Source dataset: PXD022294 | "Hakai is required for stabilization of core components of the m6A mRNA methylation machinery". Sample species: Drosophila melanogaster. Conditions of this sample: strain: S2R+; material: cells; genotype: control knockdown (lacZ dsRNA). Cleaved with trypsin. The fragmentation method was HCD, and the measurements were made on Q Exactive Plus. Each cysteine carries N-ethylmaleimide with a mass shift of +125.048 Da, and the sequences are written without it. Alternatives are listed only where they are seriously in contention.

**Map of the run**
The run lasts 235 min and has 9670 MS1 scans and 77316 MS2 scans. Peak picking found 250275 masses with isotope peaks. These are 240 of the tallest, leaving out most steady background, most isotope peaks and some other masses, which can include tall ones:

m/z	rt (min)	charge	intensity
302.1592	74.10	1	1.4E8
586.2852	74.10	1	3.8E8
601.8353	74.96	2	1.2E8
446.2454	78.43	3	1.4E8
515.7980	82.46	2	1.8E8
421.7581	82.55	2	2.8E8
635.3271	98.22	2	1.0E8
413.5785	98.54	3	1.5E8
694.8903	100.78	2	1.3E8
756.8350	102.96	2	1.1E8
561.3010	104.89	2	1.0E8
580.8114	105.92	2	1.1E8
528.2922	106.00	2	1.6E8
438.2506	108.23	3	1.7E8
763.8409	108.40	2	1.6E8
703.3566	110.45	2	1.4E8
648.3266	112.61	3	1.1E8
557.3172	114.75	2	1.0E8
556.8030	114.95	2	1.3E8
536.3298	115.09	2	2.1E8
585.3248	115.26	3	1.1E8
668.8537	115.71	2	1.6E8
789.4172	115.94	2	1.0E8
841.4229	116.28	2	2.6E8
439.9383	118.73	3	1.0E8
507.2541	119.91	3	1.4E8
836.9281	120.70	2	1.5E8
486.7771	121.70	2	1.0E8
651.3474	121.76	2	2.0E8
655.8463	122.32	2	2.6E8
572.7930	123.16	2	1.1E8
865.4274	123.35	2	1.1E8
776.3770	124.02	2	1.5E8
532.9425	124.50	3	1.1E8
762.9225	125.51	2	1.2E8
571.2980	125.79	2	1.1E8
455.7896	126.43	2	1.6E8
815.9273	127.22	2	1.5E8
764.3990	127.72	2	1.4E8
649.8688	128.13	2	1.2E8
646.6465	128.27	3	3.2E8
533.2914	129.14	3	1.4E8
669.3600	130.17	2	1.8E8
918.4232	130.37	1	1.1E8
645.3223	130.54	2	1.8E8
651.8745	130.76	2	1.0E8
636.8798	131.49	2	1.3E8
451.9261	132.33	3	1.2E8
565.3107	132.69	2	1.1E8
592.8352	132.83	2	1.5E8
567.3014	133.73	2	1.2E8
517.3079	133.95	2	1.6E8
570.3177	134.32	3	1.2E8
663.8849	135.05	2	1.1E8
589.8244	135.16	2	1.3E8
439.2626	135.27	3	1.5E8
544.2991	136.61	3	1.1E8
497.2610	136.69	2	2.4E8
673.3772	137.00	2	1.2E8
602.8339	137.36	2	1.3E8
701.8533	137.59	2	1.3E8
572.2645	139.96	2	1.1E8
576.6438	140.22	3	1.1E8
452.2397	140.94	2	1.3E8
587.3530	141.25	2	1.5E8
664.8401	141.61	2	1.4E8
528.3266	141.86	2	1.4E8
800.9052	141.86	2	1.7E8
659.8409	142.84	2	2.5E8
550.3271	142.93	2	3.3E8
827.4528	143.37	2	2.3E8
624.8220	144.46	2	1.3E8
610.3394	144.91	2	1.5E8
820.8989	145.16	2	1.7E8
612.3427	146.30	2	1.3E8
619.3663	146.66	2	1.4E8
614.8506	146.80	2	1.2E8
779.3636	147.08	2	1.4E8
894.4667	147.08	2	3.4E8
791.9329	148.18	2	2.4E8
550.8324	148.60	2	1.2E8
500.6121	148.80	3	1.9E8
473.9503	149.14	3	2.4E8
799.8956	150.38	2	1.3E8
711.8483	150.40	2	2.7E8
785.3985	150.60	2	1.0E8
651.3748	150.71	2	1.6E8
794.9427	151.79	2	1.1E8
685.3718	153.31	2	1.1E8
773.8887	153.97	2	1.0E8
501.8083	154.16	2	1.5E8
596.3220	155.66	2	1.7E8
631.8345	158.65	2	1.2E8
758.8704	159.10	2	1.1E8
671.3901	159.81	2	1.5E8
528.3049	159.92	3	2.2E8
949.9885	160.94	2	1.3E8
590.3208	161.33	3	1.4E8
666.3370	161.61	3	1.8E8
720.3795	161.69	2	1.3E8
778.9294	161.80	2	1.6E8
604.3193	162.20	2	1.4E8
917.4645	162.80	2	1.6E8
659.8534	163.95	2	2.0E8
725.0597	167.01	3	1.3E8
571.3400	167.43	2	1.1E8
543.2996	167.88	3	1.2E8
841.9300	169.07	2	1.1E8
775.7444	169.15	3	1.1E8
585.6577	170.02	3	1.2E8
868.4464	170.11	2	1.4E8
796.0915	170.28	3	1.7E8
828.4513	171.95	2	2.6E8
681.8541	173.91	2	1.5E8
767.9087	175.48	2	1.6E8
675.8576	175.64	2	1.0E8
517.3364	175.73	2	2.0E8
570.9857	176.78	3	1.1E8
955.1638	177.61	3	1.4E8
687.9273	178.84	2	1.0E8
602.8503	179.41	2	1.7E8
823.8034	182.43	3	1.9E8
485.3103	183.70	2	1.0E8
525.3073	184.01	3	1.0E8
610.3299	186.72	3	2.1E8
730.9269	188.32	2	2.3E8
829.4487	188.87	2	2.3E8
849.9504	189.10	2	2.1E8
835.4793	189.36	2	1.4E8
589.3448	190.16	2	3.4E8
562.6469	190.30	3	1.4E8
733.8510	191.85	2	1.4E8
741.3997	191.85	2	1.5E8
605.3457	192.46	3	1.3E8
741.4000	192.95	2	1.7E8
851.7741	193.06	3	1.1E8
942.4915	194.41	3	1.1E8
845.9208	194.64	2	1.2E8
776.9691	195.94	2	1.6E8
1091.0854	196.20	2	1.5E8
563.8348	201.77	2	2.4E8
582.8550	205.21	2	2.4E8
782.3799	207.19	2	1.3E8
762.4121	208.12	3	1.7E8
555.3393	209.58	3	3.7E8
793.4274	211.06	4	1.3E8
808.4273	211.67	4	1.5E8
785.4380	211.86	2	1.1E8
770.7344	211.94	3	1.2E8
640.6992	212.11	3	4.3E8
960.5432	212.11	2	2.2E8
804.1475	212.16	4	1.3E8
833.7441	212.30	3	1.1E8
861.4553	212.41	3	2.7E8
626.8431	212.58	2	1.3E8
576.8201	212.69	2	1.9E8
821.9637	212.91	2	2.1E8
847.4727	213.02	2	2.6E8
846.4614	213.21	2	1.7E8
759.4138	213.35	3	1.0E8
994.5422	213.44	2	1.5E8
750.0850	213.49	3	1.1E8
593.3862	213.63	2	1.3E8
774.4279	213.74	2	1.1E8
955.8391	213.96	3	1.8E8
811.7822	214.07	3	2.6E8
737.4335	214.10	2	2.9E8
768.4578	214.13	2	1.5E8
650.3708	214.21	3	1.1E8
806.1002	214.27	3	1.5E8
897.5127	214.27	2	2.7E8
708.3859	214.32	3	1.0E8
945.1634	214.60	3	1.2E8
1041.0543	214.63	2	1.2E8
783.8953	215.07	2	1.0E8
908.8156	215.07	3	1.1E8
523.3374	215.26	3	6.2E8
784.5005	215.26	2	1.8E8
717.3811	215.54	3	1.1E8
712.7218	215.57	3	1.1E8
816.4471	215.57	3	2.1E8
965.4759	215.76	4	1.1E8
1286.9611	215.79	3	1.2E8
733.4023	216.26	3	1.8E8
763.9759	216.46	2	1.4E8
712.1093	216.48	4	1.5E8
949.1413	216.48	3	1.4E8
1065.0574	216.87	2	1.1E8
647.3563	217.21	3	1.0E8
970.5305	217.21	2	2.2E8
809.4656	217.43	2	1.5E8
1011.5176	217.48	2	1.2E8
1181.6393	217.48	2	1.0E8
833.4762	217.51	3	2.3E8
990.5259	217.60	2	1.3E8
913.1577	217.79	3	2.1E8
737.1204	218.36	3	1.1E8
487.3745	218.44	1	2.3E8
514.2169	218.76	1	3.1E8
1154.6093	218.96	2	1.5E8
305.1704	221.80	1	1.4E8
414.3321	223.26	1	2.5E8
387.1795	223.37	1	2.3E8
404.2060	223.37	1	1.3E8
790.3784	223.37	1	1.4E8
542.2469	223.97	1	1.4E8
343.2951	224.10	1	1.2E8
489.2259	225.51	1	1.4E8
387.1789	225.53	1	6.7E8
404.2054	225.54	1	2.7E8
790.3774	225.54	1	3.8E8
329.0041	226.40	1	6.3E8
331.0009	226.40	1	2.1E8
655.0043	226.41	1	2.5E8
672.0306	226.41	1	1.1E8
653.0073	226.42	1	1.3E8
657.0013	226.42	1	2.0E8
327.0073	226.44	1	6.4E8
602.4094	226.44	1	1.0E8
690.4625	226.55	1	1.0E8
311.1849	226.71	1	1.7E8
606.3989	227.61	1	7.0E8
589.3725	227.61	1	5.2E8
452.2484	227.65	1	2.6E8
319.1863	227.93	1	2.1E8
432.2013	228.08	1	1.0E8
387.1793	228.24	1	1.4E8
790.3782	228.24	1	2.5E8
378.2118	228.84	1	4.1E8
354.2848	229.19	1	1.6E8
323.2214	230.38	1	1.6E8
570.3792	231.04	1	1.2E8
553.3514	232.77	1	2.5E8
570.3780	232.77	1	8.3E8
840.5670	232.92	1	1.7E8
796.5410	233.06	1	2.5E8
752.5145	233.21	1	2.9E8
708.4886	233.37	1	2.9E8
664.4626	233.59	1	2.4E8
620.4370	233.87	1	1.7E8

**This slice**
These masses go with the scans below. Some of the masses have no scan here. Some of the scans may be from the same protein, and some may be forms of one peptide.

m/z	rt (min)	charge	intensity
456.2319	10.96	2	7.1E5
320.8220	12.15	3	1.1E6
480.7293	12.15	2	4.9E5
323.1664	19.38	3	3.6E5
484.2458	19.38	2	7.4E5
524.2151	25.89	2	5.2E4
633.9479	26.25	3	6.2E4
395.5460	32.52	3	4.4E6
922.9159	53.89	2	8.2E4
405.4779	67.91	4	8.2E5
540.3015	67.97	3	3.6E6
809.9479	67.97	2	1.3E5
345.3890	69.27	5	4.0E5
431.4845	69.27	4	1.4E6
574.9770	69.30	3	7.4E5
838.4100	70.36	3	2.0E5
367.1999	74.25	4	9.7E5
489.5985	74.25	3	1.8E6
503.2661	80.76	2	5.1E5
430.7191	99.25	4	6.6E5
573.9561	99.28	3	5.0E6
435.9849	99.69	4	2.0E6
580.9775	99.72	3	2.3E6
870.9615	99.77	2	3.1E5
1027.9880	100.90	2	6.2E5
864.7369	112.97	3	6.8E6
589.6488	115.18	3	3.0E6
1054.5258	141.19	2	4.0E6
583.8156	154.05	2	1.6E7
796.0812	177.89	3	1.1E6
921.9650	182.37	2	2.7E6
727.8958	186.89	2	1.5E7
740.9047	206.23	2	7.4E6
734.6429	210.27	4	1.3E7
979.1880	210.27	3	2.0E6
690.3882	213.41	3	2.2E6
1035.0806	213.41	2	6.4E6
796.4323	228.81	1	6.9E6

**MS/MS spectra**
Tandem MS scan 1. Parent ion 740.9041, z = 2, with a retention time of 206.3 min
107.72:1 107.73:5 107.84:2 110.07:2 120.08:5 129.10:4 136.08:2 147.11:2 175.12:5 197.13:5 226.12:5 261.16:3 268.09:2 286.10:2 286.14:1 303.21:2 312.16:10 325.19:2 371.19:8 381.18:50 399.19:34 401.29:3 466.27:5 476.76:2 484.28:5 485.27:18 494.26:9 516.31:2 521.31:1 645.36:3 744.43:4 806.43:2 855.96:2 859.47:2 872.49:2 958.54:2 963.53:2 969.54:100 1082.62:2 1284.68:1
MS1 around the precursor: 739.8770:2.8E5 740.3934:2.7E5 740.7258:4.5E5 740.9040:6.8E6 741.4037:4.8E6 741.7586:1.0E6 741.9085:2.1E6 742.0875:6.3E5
Explained peaks:
m/z 175.12: y1
m/z 401.29: y3
m/z 516.31: y4
m/z 645.36: y5
m/z 744.43: y6
m/z 872.49: y7
m/z 969.54: y8
m/z 485.27: y8++
m/z 1082.62: y9
m/z 1284.68: y11
m/z 197.13: b2
m/z 312.16: b3
m/z 399.19: b4
m/z 476.76: y8-NH3++
m/z 381.18: b4-H2O
m/z 494.26: b5-H2O
m/z 371.19: a4
m/z 226.12: internal PQ
m/z 325.19: internal PQV
First choice: [Delta:H(2)C(2)]-LGDSIPQVEDLLR
Probability: 90%
Lower-ranked matches: n/a

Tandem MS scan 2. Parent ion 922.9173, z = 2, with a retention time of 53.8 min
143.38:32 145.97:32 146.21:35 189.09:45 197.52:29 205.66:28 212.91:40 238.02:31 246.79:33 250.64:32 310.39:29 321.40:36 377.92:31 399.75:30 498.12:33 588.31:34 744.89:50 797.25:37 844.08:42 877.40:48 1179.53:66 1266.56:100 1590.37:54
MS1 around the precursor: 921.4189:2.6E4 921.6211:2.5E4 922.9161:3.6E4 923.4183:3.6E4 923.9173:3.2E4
Explained peaks:
m/z 588.31: y6
m/z 877.40: y9
m/z 1179.53: y13
m/z 1266.56: y14
m/z 189.09: b2
First choice: STINYSSSGASSN[Deamidated]GNGNVK
Probability: 85%
Lower-ranked matches: n/a

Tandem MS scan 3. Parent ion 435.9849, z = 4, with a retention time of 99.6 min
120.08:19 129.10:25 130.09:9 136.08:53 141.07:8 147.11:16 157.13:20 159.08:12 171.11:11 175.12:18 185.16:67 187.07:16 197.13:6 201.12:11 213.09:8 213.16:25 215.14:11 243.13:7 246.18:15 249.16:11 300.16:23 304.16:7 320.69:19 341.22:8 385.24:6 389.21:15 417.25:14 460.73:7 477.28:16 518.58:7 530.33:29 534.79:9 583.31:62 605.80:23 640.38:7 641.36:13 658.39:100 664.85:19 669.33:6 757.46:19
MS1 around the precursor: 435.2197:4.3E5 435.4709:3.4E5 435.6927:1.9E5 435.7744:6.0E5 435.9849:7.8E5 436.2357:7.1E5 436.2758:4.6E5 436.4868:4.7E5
Explained peaks:
m/z 147.11: y1
m/z 246.18: y2
m/z 477.28: y8++
m/z 534.79: y9++
m/z 583.31: y10++
m/z 389.21: y10+++
m/z 664.85: y11++
m/z 171.11: b2
m/z 300.16: b3
m/z 129.10: y1-H2O
m/z 130.09: y1-NH3
m/z 136.08: Y immonium
First choice: LGEIYPDAKEHIEVK
Probability: 99%
Lower-ranked matches: n/a

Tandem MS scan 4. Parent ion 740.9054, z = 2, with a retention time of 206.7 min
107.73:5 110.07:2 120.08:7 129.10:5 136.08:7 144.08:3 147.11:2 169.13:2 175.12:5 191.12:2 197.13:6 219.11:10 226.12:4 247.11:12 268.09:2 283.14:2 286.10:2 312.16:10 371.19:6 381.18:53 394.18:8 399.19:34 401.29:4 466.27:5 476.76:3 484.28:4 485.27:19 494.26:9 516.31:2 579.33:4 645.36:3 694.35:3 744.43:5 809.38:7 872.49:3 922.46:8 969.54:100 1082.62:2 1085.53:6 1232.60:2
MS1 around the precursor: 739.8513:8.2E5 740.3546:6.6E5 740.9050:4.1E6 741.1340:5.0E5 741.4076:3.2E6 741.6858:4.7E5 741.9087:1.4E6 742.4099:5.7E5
Same precursor as scan 1 and at about the same time. The peaks in common include scan 1's y3, y4, y5, y6, y7, y8, y8++ and y9.
Explained peaks:
m/z 175.12: y1
m/z 401.29: y3
m/z 516.31: y4
m/z 645.36: y5
m/z 744.43: y6
m/z 872.49: y7
m/z 969.54: y8
m/z 485.27: y8++
m/z 1082.62: y9
m/z 197.13: b2
m/z 312.16: b3
m/z 399.19: b4
m/z 476.76: y8-NH3++
m/z 381.18: b4-H2O
m/z 494.26: b5-H2O
m/z 169.13: a2
m/z 371.19: a4
m/z 226.12: internal PQ
First choice: [Delta:H(2)C(2)]-LGDSIPQVEDLLR
Probability: 90%
Lower-ranked matches: n/a

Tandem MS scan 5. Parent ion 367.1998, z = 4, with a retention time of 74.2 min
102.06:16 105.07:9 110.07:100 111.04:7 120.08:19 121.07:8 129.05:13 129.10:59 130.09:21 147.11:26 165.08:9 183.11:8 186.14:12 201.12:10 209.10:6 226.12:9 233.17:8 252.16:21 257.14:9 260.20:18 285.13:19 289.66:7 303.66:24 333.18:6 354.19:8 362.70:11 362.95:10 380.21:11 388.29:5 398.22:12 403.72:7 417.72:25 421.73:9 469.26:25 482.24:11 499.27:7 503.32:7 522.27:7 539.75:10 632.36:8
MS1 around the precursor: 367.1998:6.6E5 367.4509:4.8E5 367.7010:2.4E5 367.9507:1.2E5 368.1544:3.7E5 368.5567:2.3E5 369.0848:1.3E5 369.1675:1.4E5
Explained peaks:
m/z 147.11: y1
m/z 260.20: y2
m/z 388.29: y3
m/z 503.32: y4
m/z 252.16: y4++
m/z 632.36: y5
m/z 499.27: y8++
m/z 333.18: y8+++
m/z 285.13: b2
m/z 398.22: b3
m/z 469.26: b4
m/z 303.66: b5++
m/z 417.72: b7++
m/z 482.24: b8++
m/z 539.75: b9++
m/z 129.10: y1-H2O
m/z 130.09: y1-NH3
m/z 186.14: y3-NH3++
m/z 421.73: y7-H2O++
m/z 380.21: b3-H2O
m/z 257.14: a2
m/z 362.70: p-H2O++++
m/z 362.95: p-NH3++++
m/z 209.10: internal AH
m/z 102.06: E immonium
m/z 110.07: H immonium
m/z 120.08: F immonium
First choice: HFLAHEVEDKIK
Probability: 99%
Lower-ranked matches: n/a

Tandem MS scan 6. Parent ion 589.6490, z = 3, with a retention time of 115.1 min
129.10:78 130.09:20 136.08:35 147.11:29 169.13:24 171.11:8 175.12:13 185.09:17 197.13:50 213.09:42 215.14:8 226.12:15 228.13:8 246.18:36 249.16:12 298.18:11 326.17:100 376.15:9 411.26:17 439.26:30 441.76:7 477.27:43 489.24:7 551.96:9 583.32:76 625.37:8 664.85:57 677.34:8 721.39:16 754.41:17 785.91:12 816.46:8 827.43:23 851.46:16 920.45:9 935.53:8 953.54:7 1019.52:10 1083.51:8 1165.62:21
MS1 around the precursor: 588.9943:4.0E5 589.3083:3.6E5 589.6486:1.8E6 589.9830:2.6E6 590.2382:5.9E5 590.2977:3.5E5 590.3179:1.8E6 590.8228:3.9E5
Compared with scan 3, the neutral mass is about 26.01 Da heavier. Shared peaks include scan 3's y1, y2, y8++, y10++ and y11++. Shifted by that mass: that scan's b2 to 197.13, b3 to 326.17.
Explained peaks:
m/z 147.11: y1
m/z 246.18: y2
m/z 625.37: y5
m/z 754.41: y6
m/z 441.76: y7++
m/z 953.54: y8
m/z 477.27: y8++
m/z 1165.62: y10
m/z 583.32: y10++
m/z 664.85: y11++
m/z 721.39: y12++
m/z 785.91: y13++
m/z 197.13: b2
m/z 326.17: b3
m/z 439.26: b4
m/z 129.10: y1-H2O
m/z 130.09: y1-NH3
m/z 935.53: y8-H2O
m/z 169.13: a2
m/z 298.18: a3
m/z 411.26: a4
m/z 185.09: internal PD-CO
m/z 213.09: internal PD
m/z 376.15: internal YPD
m/z 489.24: internal IYPD
m/z 136.08: Y immonium
First choice: [Delta:H(2)C(2)]-LGEIYPDAKEHIEVK
Probability: 70%
Lower-ranked matches: n/a

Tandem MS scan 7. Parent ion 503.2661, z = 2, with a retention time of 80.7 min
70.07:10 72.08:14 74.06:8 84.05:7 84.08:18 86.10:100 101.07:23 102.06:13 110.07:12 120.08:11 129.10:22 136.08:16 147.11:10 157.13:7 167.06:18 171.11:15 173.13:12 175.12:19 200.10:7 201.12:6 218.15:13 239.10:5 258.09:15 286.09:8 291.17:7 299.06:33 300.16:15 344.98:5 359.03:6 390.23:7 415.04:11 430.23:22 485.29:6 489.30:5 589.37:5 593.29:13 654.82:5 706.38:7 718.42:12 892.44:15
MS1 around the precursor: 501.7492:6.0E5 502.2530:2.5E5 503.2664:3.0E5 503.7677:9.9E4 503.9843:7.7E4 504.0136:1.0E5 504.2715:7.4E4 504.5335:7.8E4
Against scan 3, this peptide measures about 735.39 Da lighter. Shared peaks include scan 3's b2, b3 and y1.
Explained peaks:
m/z 147.11: y1
m/z 218.15: y2
m/z 430.23: y4
m/z 593.29: y5
m/z 706.38: y6
m/z 892.44: y8
m/z 171.11: b2
m/z 300.16: b3
m/z 129.10: y1-H2O
m/z 201.12: y2-NH3
m/z 70.07: P immonium
m/z 84.05: E-H2O immonium
m/z 84.08: K-NH3 immonium
m/z 86.10: L/I immonium
m/z 102.06: E immonium
m/z 136.08: Y immonium
First choice: LGEIYPDAK
Probability: 99%
Lower-ranked matches: n/a

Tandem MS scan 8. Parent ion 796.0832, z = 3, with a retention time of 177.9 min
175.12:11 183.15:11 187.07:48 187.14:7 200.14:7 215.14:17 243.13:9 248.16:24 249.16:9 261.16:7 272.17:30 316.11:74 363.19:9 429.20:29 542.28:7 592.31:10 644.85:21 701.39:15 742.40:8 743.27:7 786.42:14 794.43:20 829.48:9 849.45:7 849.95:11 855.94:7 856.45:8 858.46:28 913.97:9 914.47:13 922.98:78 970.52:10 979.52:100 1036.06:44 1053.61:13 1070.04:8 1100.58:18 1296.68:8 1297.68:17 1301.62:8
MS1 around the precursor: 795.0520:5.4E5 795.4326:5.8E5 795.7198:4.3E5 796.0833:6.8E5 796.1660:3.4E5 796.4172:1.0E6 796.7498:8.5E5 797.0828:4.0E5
Explained peaks:
m/z 248.16: y2
m/z 363.19: y3
m/z 829.48: y7
m/z 644.85: y11++
m/z 701.39: y12++
m/z 794.43: y13++
m/z 858.46: y14++
m/z 922.98: y15++
m/z 979.52: y16++
m/z 1036.06: y17++
m/z 1100.58: y18++
m/z 187.07: b2
m/z 316.11: b3
m/z 429.20: b4
m/z 542.28: b5
m/z 1070.04: b18++
m/z 849.45: y14-H2O++
m/z 849.95: y14-NH3++
m/z 913.97: y15-H2O++
m/z 914.47: y15-NH3++
m/z 970.52: y16-H2O++
m/z 215.14: internal EI-CO
m/z 243.13: internal EI
First choice: DAEILEQWISSREPQLKDTK
Probability: 99%
Lower-ranked matches: n/a

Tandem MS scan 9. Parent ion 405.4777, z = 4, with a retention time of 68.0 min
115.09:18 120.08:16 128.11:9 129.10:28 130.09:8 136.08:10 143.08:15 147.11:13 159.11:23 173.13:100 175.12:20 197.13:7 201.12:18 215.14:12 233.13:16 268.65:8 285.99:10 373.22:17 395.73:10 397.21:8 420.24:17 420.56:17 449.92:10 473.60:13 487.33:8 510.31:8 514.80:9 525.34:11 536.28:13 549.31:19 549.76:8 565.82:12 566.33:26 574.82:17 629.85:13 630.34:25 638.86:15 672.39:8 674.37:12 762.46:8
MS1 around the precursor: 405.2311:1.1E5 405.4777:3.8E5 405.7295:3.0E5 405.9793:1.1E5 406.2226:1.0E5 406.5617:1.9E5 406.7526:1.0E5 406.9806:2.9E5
Explained peaks:
m/z 175.12: y1
m/z 487.33: y4
m/z 762.46: y6
m/z 510.31: y8++
m/z 574.82: y9++
m/z 638.86: y10++
m/z 674.37: y11++
m/z 449.92: y11+++
m/z 473.60: y12+++
m/z 201.12: b2
m/z 373.22: y6-NH3++
m/z 565.82: y9-H2O++
m/z 629.85: y10-H2O++
m/z 630.34: y10-NH3++
m/z 173.13: a2
m/z 115.09: internal AA-CO
m/z 143.08: internal AA
m/z 120.08: F immonium
First choice: TVAAQEEKFQAIKR
Probability: 99%
Lower-ranked matches: n/a

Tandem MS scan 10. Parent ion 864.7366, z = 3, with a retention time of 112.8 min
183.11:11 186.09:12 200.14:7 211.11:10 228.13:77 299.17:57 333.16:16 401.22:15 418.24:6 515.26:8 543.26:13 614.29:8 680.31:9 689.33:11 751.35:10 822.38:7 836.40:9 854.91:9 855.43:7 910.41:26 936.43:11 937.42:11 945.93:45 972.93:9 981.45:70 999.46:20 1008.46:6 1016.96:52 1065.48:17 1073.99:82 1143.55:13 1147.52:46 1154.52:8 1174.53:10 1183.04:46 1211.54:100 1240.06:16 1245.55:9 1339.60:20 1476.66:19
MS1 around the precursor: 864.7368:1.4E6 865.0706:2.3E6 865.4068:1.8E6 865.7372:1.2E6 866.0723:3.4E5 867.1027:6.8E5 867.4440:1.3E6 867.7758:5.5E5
Explained peaks:
m/z 689.33: y6
m/z 836.40: y7
m/z 999.46: y8
m/z 1211.54: y10
m/z 1339.60: y11
m/z 1476.66: y12
m/z 910.41: y15++
m/z 945.93: y16++
m/z 981.45: y17++
m/z 1016.96: y18++
m/z 1073.99: y19++
m/z 1147.52: y20++
m/z 1183.04: y21++
m/z 1240.06: y22++
m/z 228.13: b2
m/z 299.17: b3
m/z 937.42: y16-NH3++
m/z 972.93: y17-NH3++
m/z 1008.46: y18-NH3++
m/z 1065.48: y19-NH3++
m/z 1174.53: y21-NH3++
m/z 211.11: b2-NH3
m/z 543.26: b5-NH3
m/z 614.29: b6-NH3
m/z 200.14: a2
m/z 186.09: internal NA
m/z 333.16: internal NAF
First choice: INAFNAAASQQHQPDYFNNNTAR
Probability: 99%
Lower-ranked matches: n/a

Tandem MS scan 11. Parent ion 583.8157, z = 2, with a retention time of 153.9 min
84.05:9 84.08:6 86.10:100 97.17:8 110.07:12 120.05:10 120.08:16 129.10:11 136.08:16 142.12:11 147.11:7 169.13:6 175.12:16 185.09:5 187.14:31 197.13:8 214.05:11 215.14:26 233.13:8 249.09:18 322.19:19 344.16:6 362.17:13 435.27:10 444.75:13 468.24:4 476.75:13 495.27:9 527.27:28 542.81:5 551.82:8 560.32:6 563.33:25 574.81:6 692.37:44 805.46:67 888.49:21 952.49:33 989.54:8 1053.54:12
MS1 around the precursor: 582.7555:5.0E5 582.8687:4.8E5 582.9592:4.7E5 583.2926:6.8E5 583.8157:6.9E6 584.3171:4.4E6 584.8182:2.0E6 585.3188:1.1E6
Explained peaks:
m/z 175.12: y1
m/z 322.19: y2
m/z 435.27: y3
m/z 563.33: y4
m/z 692.37: y5
m/z 805.46: y6
m/z 952.49: y7
m/z 476.75: y7++
m/z 1053.54: y8
m/z 527.27: y8++
m/z 215.14: b2
m/z 362.17: b3
m/z 888.49: y7-CH4SO
m/z 444.75: y7-CH4SO++
m/z 468.24: y7-NH3++
m/z 989.54: y8-CH4SO
m/z 495.27: y8-CH4SO++
m/z 197.13: b2-H2O
m/z 344.16: b3-H2O
m/z 187.14: a2
m/z 551.82: p-CH4SO++
m/z 574.81: p-H2O++
m/z 249.09: internal TM[Oxidation]
m/z 84.05: E-H2O immonium
m/z 86.10: L/I immonium
m/z 120.08: F immonium
First choice: ITM[Oxidation]LEQLFR
Probability: 99%
Lower-ranked matches: n/a

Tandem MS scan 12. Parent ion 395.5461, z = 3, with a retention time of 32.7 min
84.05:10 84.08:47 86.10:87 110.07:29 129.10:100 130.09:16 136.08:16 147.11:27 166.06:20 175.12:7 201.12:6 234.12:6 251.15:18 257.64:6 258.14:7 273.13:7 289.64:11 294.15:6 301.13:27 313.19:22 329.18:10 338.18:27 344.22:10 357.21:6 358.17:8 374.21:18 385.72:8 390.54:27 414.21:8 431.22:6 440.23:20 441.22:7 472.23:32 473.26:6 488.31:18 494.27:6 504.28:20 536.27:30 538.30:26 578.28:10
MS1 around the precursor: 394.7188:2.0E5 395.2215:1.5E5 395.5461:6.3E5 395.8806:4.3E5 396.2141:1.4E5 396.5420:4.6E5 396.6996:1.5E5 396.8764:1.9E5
Explained peaks: none made
First choice: not identified

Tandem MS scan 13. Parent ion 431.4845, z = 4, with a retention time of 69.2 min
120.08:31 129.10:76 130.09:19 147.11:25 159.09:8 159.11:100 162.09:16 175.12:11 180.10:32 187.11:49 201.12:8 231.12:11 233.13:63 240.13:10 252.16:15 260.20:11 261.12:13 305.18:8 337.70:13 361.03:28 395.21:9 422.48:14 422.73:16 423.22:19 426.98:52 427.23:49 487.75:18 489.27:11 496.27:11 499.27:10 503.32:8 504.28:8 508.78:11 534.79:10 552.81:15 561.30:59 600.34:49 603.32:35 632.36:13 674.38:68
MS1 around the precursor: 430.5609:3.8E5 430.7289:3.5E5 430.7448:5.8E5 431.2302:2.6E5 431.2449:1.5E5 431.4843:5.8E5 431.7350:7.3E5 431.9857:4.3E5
Compared with scan 5, this peptide measures about 257.14 Da heavier. The peaks in common include scan 5's y1, y2, y4, y4++, y5 and y8++.
Explained peaks:
m/z 147.11: y1
m/z 260.20: y2
m/z 503.32: y4
m/z 252.16: y4++
m/z 632.36: y5
m/z 499.27: y8++
m/z 534.79: y9++
m/z 489.27: y12+++
m/z 129.10: y1-H2O
m/z 130.09: y1-NH3
m/z 240.13: b2-H2O
m/z 423.22: b7-H2O++
m/z 487.75: b8-H2O++
m/z 426.98: p-H2O++++
m/z 427.23: p-NH3++++
m/z 120.08: F immonium
First choice: EKHFLAHEVEDKIK
Probability: 99%
Lower-ranked matches: n/a

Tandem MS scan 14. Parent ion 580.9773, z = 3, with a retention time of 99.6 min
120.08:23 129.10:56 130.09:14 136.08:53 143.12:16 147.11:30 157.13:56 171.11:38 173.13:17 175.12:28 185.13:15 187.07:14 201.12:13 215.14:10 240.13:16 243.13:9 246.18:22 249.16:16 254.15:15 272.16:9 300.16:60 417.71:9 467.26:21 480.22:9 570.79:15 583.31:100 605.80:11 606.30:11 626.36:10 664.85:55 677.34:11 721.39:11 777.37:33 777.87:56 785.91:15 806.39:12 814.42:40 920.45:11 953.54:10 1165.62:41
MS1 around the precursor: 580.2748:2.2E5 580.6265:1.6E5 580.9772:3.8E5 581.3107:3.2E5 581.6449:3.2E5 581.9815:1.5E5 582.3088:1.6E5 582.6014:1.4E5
The same neutral mass as scan 3, in a different charge state and at about the same time. The peaks in common include scan 3's b2, b3, y1, y2, y10++ and y11++.
Explained peaks:
m/z 147.11: y1
m/z 246.18: y2
m/z 953.54: y8
m/z 1165.62: y10
m/z 583.31: y10++
m/z 664.85: y11++
m/z 721.39: y12++
m/z 785.91: y13++
m/z 814.42: y14++
m/z 171.11: b2
m/z 300.16: b3
m/z 129.10: y1-H2O
m/z 130.09: y1-NH3
m/z 143.12: a2
m/z 272.16: a3
m/z 187.07: internal GE
m/z 215.14: internal EI-CO
m/z 243.13: internal EI
m/z 136.08: Y immonium
First choice: LGEIYPDAKEHIEVK
Probability: 99%
Lower-ranked matches: n/a

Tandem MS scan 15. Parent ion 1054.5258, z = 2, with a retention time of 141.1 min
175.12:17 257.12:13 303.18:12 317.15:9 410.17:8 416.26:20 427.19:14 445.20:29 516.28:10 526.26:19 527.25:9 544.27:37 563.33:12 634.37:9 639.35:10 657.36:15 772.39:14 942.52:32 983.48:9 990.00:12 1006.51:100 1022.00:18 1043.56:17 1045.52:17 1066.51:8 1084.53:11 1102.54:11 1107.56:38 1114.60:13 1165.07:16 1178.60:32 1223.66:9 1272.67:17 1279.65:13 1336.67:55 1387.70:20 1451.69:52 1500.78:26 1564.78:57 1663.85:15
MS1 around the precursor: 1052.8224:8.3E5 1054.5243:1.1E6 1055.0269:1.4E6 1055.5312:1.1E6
Explained peaks:
m/z 175.12: y1
m/z 303.18: y2
m/z 416.26: y3
m/z 563.33: y4
m/z 634.37: y5
m/z 1006.51: y8
m/z 1107.56: y9
m/z 1178.60: y10
m/z 1279.65: y11
m/z 1336.67: y12
m/z 1451.69: y13
m/z 1564.78: y14
m/z 1663.85: y15
m/z 317.15: b4
m/z 445.20: b5
m/z 544.27: b6
m/z 657.36: b7
m/z 772.39: b8
m/z 1102.54: b12
m/z 942.52: y8-CH4SO
m/z 1043.56: y9-CH4SO
m/z 1114.60: y10-CH4SO
m/z 1272.67: y12-CH4SO
m/z 1387.70: y13-CH4SO
m/z 1500.78: y14-CH4SO
m/z 427.19: b5-H2O
m/z 526.26: b6-H2O
m/z 527.25: b6-NH3
m/z 639.35: b7-H2O
m/z 983.48: b11-H2O
m/z 1084.53: b12-H2O
m/z 516.28: a6
m/z 1045.52: p-H2O++
m/z 257.12: internal GAQ
First choice: TSGAQVLDGTATPQM[Oxidation]AFLQR
Probability: 99%
Lower-ranked matches: n/a

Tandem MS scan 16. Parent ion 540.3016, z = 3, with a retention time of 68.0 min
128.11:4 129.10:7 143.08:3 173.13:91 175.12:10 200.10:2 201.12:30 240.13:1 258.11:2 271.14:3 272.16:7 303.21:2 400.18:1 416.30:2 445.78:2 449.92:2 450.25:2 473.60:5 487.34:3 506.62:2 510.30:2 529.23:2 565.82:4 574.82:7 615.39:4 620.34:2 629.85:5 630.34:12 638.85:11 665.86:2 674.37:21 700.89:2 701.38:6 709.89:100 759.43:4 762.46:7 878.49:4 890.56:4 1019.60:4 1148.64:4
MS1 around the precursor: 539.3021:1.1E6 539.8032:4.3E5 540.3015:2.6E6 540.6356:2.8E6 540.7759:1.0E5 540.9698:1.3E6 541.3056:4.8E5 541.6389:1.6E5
The same neutral mass as scan 9, in a different charge state and at about the same time. The peaks in common include scan 9's y4, y6, y8++, y9++, y10++, y11++, y11+++ and y12+++.
Explained peaks:
m/z 175.12: y1
m/z 303.21: y2
m/z 416.30: y3
m/z 487.34: y4
m/z 615.39: y5
m/z 762.46: y6
m/z 890.56: y7
m/z 445.78: y7++
m/z 1019.60: y8
m/z 510.30: y8++
m/z 1148.64: y9
m/z 574.82: y9++
m/z 638.85: y10++
m/z 674.37: y11++
m/z 449.92: y11+++
m/z 709.89: y12++
m/z 473.60: y12+++
m/z 759.43: y13++
m/z 506.62: y13+++
m/z 201.12: b2
m/z 272.16: b3
m/z 565.82: y9-H2O++
m/z 629.85: y10-H2O++
m/z 630.34: y10-NH3++
m/z 665.86: y11-NH3++
m/z 700.89: y12-H2O++
m/z 701.38: y12-NH3++
m/z 173.13: a2
m/z 143.08: internal AA
m/z 200.10: internal AQ
m/z 258.11: internal QE
m/z 271.14: internal AAQ
m/z 400.18: internal AAQE
m/z 450.25: y11+++ 13C
First choice: TVAAQEEKFQAIKR
Probability: 99%
Lower-ranked matches: n/a

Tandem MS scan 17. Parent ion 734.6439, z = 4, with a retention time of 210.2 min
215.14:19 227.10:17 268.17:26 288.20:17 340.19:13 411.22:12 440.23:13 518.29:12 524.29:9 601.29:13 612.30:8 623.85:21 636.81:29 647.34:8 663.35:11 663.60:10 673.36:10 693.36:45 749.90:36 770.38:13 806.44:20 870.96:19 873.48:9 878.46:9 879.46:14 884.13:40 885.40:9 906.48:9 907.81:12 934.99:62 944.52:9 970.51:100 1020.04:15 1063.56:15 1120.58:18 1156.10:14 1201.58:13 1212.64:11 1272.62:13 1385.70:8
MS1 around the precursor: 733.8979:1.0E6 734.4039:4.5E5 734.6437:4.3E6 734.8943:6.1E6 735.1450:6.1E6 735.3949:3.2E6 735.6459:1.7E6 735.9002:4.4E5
Explained peaks:
m/z 288.20: y2
m/z 518.29: y4
m/z 770.38: y6
m/z 1201.58: y10
m/z 601.29: y10++
m/z 1272.62: y11
m/z 636.81: y11++
m/z 1385.70: y12
m/z 693.36: y12++
m/z 749.90: y13++
m/z 806.44: y14++
m/z 870.96: y15++
m/z 906.48: y16++
m/z 934.99: y17++
m/z 970.51: y18++
m/z 647.34: y18+++
m/z 1020.04: y19++
m/z 1063.56: y20++
m/z 1120.58: y21++
m/z 1156.10: y22++
m/z 1212.64: y23++
m/z 884.13: y25+++
m/z 663.35: y25++++
m/z 907.81: y26+++
m/z 215.14: b2
m/z 268.17: b3-H2O
m/z 879.46: b9-H2O
m/z 227.10: internal PE
m/z 340.19: internal PEL
m/z 411.22: internal APEL
m/z 612.30: internal PELANS
m/z 663.60: y25++++ 13C
First choice: ITAPELANSVAGAELLLASTKDHDTEIR
Probability: 90%
Lower-ranked matches: n/a

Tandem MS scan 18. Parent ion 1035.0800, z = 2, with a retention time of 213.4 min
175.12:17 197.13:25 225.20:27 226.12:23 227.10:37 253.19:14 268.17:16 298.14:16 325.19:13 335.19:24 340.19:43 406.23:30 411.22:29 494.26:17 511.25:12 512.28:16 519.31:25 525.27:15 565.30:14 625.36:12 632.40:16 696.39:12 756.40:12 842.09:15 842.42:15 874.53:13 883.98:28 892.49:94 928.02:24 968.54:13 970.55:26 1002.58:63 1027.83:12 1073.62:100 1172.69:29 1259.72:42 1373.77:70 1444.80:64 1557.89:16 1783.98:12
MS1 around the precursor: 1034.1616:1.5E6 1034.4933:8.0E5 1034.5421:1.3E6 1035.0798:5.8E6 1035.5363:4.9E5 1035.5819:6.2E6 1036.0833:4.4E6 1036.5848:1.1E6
Explained peaks:
m/z 335.19: y3
m/z 406.23: y4
m/z 519.31: y5
m/z 632.40: y6
m/z 874.53: y8
m/z 1002.58: y10
m/z 1073.62: y11
m/z 1172.69: y12
m/z 1259.72: y13
m/z 1373.77: y14
m/z 1444.80: y15
m/z 1557.89: y16
m/z 1783.98: y18
m/z 892.49: y18++
m/z 928.02: y19++
m/z 512.28: b5
m/z 625.36: b6
m/z 696.39: b7
m/z 883.98: y18-NH3++
m/z 197.13: b2-H2O
m/z 268.17: b3-H2O
m/z 494.26: b5-H2O
m/z 227.10: internal PE
m/z 298.14: internal APE
m/z 340.19: internal PEL
m/z 411.22: internal APEL
m/z 525.27: internal PELAN
First choice: ITAPELANSVAGAELLLASTK
Probability: 99%
Lower-ranked matches: n/a

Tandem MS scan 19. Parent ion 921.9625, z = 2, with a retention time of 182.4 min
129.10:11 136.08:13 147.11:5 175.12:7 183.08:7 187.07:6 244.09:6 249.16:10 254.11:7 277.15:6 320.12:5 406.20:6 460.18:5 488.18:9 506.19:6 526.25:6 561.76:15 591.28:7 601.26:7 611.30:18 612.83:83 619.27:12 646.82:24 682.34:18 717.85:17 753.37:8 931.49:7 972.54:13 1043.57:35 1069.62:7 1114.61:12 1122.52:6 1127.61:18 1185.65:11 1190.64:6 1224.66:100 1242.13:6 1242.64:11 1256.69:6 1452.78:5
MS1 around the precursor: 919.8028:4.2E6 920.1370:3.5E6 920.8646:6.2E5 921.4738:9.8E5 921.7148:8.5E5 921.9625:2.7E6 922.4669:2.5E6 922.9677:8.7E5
Explained peaks:
m/z 175.12: y1
m/z 931.49: y8
m/z 1127.61: y10
m/z 1224.66: y11
m/z 612.83: y11++
m/z 1452.78: y13
m/z 187.07: b2
m/z 244.09: b3
m/z 506.19: b5
m/z 619.27: b6
m/z 488.18: b5-H2O
m/z 601.26: b6-H2O
m/z 591.28: a6
m/z 320.12: internal GFD
First choice: GEGFDLPPVEIQGSLER
Probability: 99%
Lower-ranked matches: n/a

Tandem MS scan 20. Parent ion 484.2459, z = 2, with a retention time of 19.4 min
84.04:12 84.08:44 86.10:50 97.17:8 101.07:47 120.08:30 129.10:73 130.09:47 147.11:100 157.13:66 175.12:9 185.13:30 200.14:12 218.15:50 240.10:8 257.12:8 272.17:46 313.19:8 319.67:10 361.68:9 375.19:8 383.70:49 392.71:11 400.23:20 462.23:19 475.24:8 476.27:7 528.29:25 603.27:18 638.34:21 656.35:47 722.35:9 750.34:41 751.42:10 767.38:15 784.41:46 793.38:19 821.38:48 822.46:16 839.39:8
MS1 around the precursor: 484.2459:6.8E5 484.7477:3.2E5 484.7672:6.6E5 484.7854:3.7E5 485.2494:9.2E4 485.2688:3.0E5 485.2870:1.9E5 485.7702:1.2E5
Explained peaks:
m/z 147.11: y1
m/z 218.15: y2
m/z 603.27: b5
m/z 750.34: b6
m/z 821.38: b7
m/z 129.10: y1-H2O
m/z 130.09: y1-NH3
m/z 200.14: y2-H2O
m/z 722.35: a6
m/z 793.38: a7
m/z 475.24: p-H2O++
m/z 84.04: E-H2O immonium
m/z 84.08: K-NH3 immonium
m/z 120.08: F immonium
First choice: TRDETFAK
Probability: 90%
Lower-ranked matches: n/a
Apparently also in the isolation window: ALQQQQPR/2 at m/z 484.77, with y1 175.12, b2 185.13, y2 272.17, b3 313.19, y3 400.23, y4 528.29, y5 656.35, y6 784.41

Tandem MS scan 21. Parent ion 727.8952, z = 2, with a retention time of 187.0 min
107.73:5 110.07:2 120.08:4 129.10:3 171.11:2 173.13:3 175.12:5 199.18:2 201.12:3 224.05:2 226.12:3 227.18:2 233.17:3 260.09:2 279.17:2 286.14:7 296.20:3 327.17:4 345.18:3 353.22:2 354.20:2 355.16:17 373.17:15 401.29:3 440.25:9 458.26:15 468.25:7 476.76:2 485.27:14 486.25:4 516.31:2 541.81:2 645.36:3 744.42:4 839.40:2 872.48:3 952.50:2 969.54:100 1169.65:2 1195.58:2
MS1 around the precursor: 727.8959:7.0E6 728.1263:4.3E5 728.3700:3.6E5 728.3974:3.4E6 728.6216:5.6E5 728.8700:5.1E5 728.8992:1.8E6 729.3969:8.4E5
Compared with scan 1, this peptide measures about 26.02 Da lighter. The peaks in common include scan 1's y1, y3, y4, y5, y6, y7, y8 and y8++. Shifted by that mass: that scan's b2 to 171.11, b3 to 286.14, b4 to 373.17.
Explained peaks:
m/z 175.12: y1
m/z 401.29: y3
m/z 516.31: y4
m/z 645.36: y5
m/z 744.42: y6
m/z 872.48: y7
m/z 969.54: y8
m/z 485.27: y8++
m/z 541.81: y9++
m/z 1169.65: y10
m/z 171.11: b2
m/z 286.14: b3
m/z 373.17: b4
m/z 486.25: b5
m/z 952.50: y8-NH3
m/z 476.76: y8-NH3++
m/z 355.16: b4-H2O
m/z 468.25: b5-H2O
m/z 345.18: a4
m/z 458.26: a5
m/z 173.13: internal SI-CO
m/z 199.18: internal LL-CO
m/z 201.12: internal SI
m/z 226.12: internal PQ
m/z 227.18: internal LL
m/z 260.09: internal GDS
First choice: LGDSIPQVEDLLR
Probability: 99%
Lower-ranked matches: n/a

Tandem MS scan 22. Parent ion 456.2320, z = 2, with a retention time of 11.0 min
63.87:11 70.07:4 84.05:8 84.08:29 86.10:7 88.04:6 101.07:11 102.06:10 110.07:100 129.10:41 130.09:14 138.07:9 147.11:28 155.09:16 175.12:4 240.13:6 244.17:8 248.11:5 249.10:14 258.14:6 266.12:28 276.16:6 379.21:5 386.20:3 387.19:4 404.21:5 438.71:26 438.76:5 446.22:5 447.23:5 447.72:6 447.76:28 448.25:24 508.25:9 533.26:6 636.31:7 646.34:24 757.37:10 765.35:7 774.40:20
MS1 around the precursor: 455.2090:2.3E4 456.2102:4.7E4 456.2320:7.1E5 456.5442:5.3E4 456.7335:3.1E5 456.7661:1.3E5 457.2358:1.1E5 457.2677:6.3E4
Explained peaks:
m/z 147.11: y1
m/z 276.16: y2
m/z 404.21: y3
m/z 533.26: y4
m/z 646.34: y5
m/z 774.40: y6
m/z 266.12: b2
m/z 379.21: b3
m/z 508.25: b4
m/z 636.31: b5
m/z 765.35: b6
m/z 129.10: y1-H2O
m/z 130.09: y1-NH3
m/z 258.14: y2-H2O
m/z 386.20: y3-H2O
m/z 387.19: y3-NH3
m/z 757.37: y6-NH3
m/z 248.11: b2-H2O
m/z 249.10: b2-NH3
m/z 447.23: p-H2O++
m/z 447.72: p-NH3++
m/z 84.05: E-H2O immonium
m/z 84.08: K-NH3 immonium
m/z 86.10: L/I immonium
m/z 101.07: Q immonium
m/z 102.06: E immonium
m/z 110.07: H immonium
First choice: HQLEQEK
Probability: 99%
Lower-ranked matches: n/a

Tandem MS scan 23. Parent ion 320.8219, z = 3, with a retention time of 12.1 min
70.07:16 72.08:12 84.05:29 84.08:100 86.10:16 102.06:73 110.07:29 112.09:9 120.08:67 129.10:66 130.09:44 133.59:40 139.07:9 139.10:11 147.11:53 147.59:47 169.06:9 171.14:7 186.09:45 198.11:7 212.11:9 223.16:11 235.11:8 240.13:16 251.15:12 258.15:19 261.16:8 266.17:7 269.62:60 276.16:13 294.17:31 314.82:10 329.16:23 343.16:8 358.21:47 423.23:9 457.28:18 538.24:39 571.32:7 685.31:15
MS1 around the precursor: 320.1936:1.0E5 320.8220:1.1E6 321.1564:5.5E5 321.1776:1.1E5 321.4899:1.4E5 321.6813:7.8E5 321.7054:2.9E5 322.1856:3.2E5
Explained peaks:
m/z 147.11: y1
m/z 276.16: y2
m/z 423.23: y3
m/z 294.17: b2
m/z 147.59: b2++
m/z 212.11: b3++
m/z 538.24: b4
m/z 269.62: b4++
m/z 685.31: b5
m/z 343.16: b5++
m/z 129.10: y1-H2O
m/z 130.09: y1-NH3
m/z 258.15: y2-H2O
m/z 139.07: b2-NH3++
m/z 266.17: a2
m/z 314.82: p-H2O+++
m/z 84.05: E-H2O immonium
m/z 84.08: K-NH3 immonium
m/z 102.06: E immonium
m/z 110.07: H immonium
m/z 112.09: R-NH3 immonium
m/z 120.08: F immonium
First choice: RHEDFEK
Probability: 99%
Lower-ranked matches: n/a

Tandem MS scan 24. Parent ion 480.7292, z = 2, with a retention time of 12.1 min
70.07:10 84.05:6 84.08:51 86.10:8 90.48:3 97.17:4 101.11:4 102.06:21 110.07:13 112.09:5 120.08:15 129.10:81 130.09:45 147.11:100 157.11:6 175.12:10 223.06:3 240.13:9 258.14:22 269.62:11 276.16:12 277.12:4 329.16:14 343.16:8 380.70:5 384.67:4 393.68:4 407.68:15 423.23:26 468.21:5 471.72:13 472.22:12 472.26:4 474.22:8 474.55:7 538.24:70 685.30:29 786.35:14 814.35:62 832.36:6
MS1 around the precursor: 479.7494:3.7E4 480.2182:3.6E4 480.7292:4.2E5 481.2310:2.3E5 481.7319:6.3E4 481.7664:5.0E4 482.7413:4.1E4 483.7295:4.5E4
The same neutral mass as scan 23, in a different charge state and at about the same time. Shared peaks include that scan's b4, b4++, b5, b5++, y1, y2 and y3.
Explained peaks:
m/z 147.11: y1
m/z 276.16: y2
m/z 423.23: y3
m/z 538.24: b4
m/z 269.62: b4++
m/z 685.30: b5
m/z 343.16: b5++
m/z 814.35: b6
m/z 407.68: b6++
m/z 129.10: y1-H2O
m/z 130.09: y1-NH3
m/z 258.14: y2-H2O
m/z 786.35: a6
m/z 471.72: p-H2O++
m/z 472.22: p-NH3++
m/z 277.12: internal FE
m/z 84.05: E-H2O immonium
m/z 84.08: K-NH3 immonium
m/z 101.11: K immonium
m/z 102.06: E immonium
m/z 110.07: H immonium
m/z 112.09: R-NH3 immonium
m/z 120.08: F immonium
First choice: RHEDFEK
Probability: 85%
Lower-ranked matches: n/a

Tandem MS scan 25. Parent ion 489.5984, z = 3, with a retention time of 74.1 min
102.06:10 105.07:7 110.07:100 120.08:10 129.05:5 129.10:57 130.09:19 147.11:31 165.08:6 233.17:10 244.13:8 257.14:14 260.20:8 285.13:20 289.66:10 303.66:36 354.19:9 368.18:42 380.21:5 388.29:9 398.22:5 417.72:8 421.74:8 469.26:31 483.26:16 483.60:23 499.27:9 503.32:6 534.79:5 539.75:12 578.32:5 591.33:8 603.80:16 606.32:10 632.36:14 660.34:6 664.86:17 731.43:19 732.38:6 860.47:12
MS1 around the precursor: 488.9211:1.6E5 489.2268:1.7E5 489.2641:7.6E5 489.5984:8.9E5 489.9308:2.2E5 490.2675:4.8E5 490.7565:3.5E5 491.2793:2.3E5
Explained peaks:
m/z 147.11: y1
m/z 260.20: y2
m/z 388.29: y3
m/z 503.32: y4
m/z 632.36: y5
m/z 731.43: y6
m/z 860.47: y7
m/z 499.27: y8++
m/z 534.79: y9++
m/z 591.33: y10++
m/z 664.86: y11++
m/z 285.13: b2
m/z 398.22: b3
m/z 469.26: b4
m/z 606.32: b5
m/z 303.66: b5++
m/z 368.18: b6++
m/z 417.72: b7++
m/z 539.75: b9++
m/z 603.80: b10++
m/z 660.34: b11++
m/z 129.10: y1-H2O
m/z 130.09: y1-NH3
m/z 421.74: y7-H2O++
m/z 380.21: b3-H2O
m/z 257.14: a2
m/z 578.32: a5
m/z 483.26: p-H2O+++
m/z 244.13: internal DK
m/z 102.06: E immonium
m/z 110.07: H immonium
m/z 120.08: F immonium
m/z 483.60: p-H2O+++ 13C
First choice: HFLAHEVEDKIK with an M+1 precursor
Probability: 99%
Lower-ranked matches: n/a

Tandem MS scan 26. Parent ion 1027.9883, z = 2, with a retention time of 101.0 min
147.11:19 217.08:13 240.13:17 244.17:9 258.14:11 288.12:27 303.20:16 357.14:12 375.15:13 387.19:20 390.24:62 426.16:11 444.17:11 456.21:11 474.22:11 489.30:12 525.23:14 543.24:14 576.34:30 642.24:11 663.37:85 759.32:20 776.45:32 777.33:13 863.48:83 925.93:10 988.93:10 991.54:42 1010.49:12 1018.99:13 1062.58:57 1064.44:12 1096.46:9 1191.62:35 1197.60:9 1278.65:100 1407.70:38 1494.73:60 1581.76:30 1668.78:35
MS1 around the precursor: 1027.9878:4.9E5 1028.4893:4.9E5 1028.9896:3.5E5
Explained peaks:
m/z 147.11: y1
m/z 303.20: y3
m/z 390.24: y4
m/z 489.30: y5
m/z 576.34: y6
m/z 663.37: y7
m/z 776.45: y8
m/z 863.48: y9
m/z 991.54: y10
m/z 1062.58: y11
m/z 1191.62: y12
m/z 1278.65: y13
m/z 1407.70: y14
m/z 1494.73: y15
m/z 1581.76: y16
m/z 1668.78: y17
m/z 258.14: b3
m/z 387.19: b4
m/z 474.22: b5
m/z 777.33: b8
m/z 1064.44: b11
m/z 925.93: y19-H2O++
m/z 240.13: b3-H2O
m/z 456.21: b5-H2O
m/z 543.24: b6-H2O
m/z 759.32: b8-H2O
m/z 1018.99: p-H2O++
m/z 217.08: internal ES
m/z 288.12: internal SAE
m/z 375.15: internal SAES
First choice: VSAESSSESEAQSISSVSGVK
Probability: 99%
Lower-ranked matches: n/a

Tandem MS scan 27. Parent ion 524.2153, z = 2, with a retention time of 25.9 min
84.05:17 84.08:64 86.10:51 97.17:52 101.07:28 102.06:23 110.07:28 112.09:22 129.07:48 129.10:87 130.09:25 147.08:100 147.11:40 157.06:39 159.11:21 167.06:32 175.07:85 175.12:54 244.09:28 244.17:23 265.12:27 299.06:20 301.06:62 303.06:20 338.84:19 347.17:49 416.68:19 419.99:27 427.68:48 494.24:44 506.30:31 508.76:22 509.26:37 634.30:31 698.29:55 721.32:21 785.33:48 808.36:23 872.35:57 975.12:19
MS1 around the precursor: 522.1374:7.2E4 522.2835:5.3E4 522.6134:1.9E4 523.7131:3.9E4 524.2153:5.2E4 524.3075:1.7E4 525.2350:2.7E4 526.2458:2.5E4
Explained peaks:
m/z 175.12: y1
m/z 347.17: y3
m/z 494.24: y4
m/z 698.29: y6
m/z 785.33: y7
m/z 872.35: y8
m/z 175.07: b2
m/z 634.30: y6-CH4SO
m/z 721.32: y7-CH4SO
m/z 808.36: y8-CH4SO
m/z 427.68: y8-H2O++
m/z 157.06: b2-H2O
m/z 244.09: b3-H2O
m/z 147.08: a2
m/z 112.09: R-NH3 immonium
First choice: SSSSGM[Oxidation]FGDR with an M+1 precursor
Probability: 99%
Lower-ranked matches: n/a

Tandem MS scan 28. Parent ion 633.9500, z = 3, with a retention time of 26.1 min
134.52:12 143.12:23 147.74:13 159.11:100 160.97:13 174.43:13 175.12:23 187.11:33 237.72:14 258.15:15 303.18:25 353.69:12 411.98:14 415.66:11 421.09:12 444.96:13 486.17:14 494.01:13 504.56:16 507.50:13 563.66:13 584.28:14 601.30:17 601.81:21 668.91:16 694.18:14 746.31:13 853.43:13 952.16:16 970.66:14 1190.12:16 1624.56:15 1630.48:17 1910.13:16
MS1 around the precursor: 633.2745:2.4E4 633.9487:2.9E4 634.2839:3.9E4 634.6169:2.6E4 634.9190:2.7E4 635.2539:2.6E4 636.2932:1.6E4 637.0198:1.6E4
Explained peaks: none made
First choice: no reliable match

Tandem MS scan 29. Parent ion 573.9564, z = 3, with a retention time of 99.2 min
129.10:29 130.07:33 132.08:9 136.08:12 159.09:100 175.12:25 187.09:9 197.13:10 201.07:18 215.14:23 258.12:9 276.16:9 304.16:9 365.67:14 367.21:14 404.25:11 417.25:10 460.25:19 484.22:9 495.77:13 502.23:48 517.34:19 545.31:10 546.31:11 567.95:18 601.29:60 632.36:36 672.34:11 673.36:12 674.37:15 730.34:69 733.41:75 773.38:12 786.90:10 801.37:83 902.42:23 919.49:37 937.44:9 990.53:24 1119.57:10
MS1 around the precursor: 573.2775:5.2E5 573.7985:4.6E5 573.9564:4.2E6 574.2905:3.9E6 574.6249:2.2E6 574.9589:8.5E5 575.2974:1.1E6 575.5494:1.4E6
Explained peaks:
m/z 276.16: y2
m/z 404.25: y3
m/z 517.34: y4
m/z 632.36: y5
m/z 733.41: y6
m/z 367.21: y6++
m/z 919.49: y7
m/z 460.25: y7++
m/z 990.53: y8
m/z 495.77: y8++
m/z 1119.57: y9
m/z 502.23: b4
m/z 601.29: b5
m/z 730.34: b6
m/z 365.67: b6++
m/z 801.37: b7
m/z 129.10: y1-H2O
m/z 773.38: y13-H2O++
m/z 484.22: b4-H2O
m/z 567.95: p-H2O+++
m/z 258.12: internal AW
m/z 159.09: W immonium
First choice: RDETVEAWTDLKEK
Probability: 99%
Lower-ranked matches: n/a

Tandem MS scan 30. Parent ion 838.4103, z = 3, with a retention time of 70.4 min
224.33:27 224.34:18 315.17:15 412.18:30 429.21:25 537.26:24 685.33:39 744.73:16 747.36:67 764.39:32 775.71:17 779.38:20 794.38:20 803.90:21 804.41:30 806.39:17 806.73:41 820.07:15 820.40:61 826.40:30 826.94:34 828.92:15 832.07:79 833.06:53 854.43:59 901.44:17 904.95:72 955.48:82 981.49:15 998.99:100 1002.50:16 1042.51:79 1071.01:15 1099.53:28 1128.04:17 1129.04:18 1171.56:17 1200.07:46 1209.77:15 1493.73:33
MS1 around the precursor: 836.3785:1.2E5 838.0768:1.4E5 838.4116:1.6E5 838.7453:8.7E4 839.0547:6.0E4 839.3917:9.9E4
Explained peaks:
m/z 537.26: y5
m/z 764.39: y7
m/z 901.44: y8
m/z 1002.50: y9
m/z 1493.73: y14
m/z 747.36: y14++
m/z 803.90: y15++
m/z 854.43: y16++
m/z 904.95: y17++
m/z 955.48: y18++
m/z 998.99: y19++
m/z 1042.51: y20++
m/z 1099.53: y21++
m/z 1128.04: y22++
m/z 1171.56: y23++
m/z 1200.07: y24++
m/z 315.17: b4
m/z 429.21: b5
m/z 412.18: b5-NH3
m/z 832.07: p-H2O+++
m/z 804.41: y15++ 13C
First choice: IGSGNSSTTTITTSTTTHQVTSSSR with an M+1 precursor
Probability: 99%
Lower-ranked matches: n/a

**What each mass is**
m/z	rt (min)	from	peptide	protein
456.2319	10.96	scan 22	HQLEQEK	kst
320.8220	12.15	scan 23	RHEDFEK	kst
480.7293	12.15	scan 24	RHEDFEK	kst
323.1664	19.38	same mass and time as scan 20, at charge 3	TRDETFAK	kst
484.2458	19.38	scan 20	TRDETFAK	kst
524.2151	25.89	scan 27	SSSSGM[Oxidation]FGDR with an M+1 precursor	kst
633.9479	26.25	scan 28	not assigned	-
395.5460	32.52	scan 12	not assigned	-
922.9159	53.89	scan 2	STINYSSSGASSN[Deamidated]GNGNVK	kst
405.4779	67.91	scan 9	TVAAQEEKFQAIKR	kst
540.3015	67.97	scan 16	TVAAQEEKFQAIKR	kst
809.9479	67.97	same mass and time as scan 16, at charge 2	TVAAQEEKFQAIKR	kst
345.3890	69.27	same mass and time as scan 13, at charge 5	EKHFLAHEVEDKIK	kst
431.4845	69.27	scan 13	EKHFLAHEVEDKIK	kst
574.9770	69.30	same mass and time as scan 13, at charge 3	EKHFLAHEVEDKIK	kst
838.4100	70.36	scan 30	IGSGNSSTTTITTSTTTHQVTSSSR with an M+1 precursor	kst
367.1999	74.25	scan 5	HFLAHEVEDKIK	kst
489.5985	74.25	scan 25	HFLAHEVEDKIK with an M+1 precursor	kst
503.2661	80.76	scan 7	LGEIYPDAK	kst
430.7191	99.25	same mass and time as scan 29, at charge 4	RDETVEAWTDLKEK	kst
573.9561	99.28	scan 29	RDETVEAWTDLKEK	kst
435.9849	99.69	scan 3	LGEIYPDAKEHIEVK	kst
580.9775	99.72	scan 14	LGEIYPDAKEHIEVK	kst
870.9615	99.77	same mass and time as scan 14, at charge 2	LGEIYPDAKEHIEVK	kst
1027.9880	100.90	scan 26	VSAESSSESEAQSISSVSGVK	kst
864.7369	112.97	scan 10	INAFNAAASQQHQPDYFNNNTAR	kst
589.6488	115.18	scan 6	[Delta:H(2)C(2)]-LGEIYPDAKEHIEVK (uncertain)	kst, if the peptide is right
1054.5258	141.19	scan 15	TSGAQVLDGTATPQM[Oxidation]AFLQR	kst
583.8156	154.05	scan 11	ITM[Oxidation]LEQLFR	kst
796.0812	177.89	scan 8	DAEILEQWISSREPQLKDTK	kst
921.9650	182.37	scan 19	GEGFDLPPVEIQGSLER	kst
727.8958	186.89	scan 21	LGDSIPQVEDLLR	kst
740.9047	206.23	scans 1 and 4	[Delta:H(2)C(2)]-LGDSIPQVEDLLR	kst
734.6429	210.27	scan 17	ITAPELANSVAGAELLLASTKDHDTEIR	kst
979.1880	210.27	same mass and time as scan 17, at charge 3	ITAPELANSVAGAELLLASTKDHDTEIR	kst
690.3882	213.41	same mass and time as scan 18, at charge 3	ITAPELANSVAGAELLLASTK	kst
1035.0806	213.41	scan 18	ITAPELANSVAGAELLLASTK	kst
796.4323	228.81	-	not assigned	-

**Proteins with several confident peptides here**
- Scans 1, 2, 3, 4, 5, 7, 8, 9, 10, 11, 13, 14, 15, 16, 17, 18, 19, 20, 21, 22, 23, 24, 25, 26, 27, 29 and 30: 21 peptides of Karst, isoform E (kst, A8JNJ6). These scans cover residues 3424-3452, 3487-3522, 3533-3546, 3578-3647, 3738-3747, 3791-3807, 3953-3972, 4101-4123, 4159-4202 and 4277-4297 of its 4337 residues. Scan 6 may belong here too.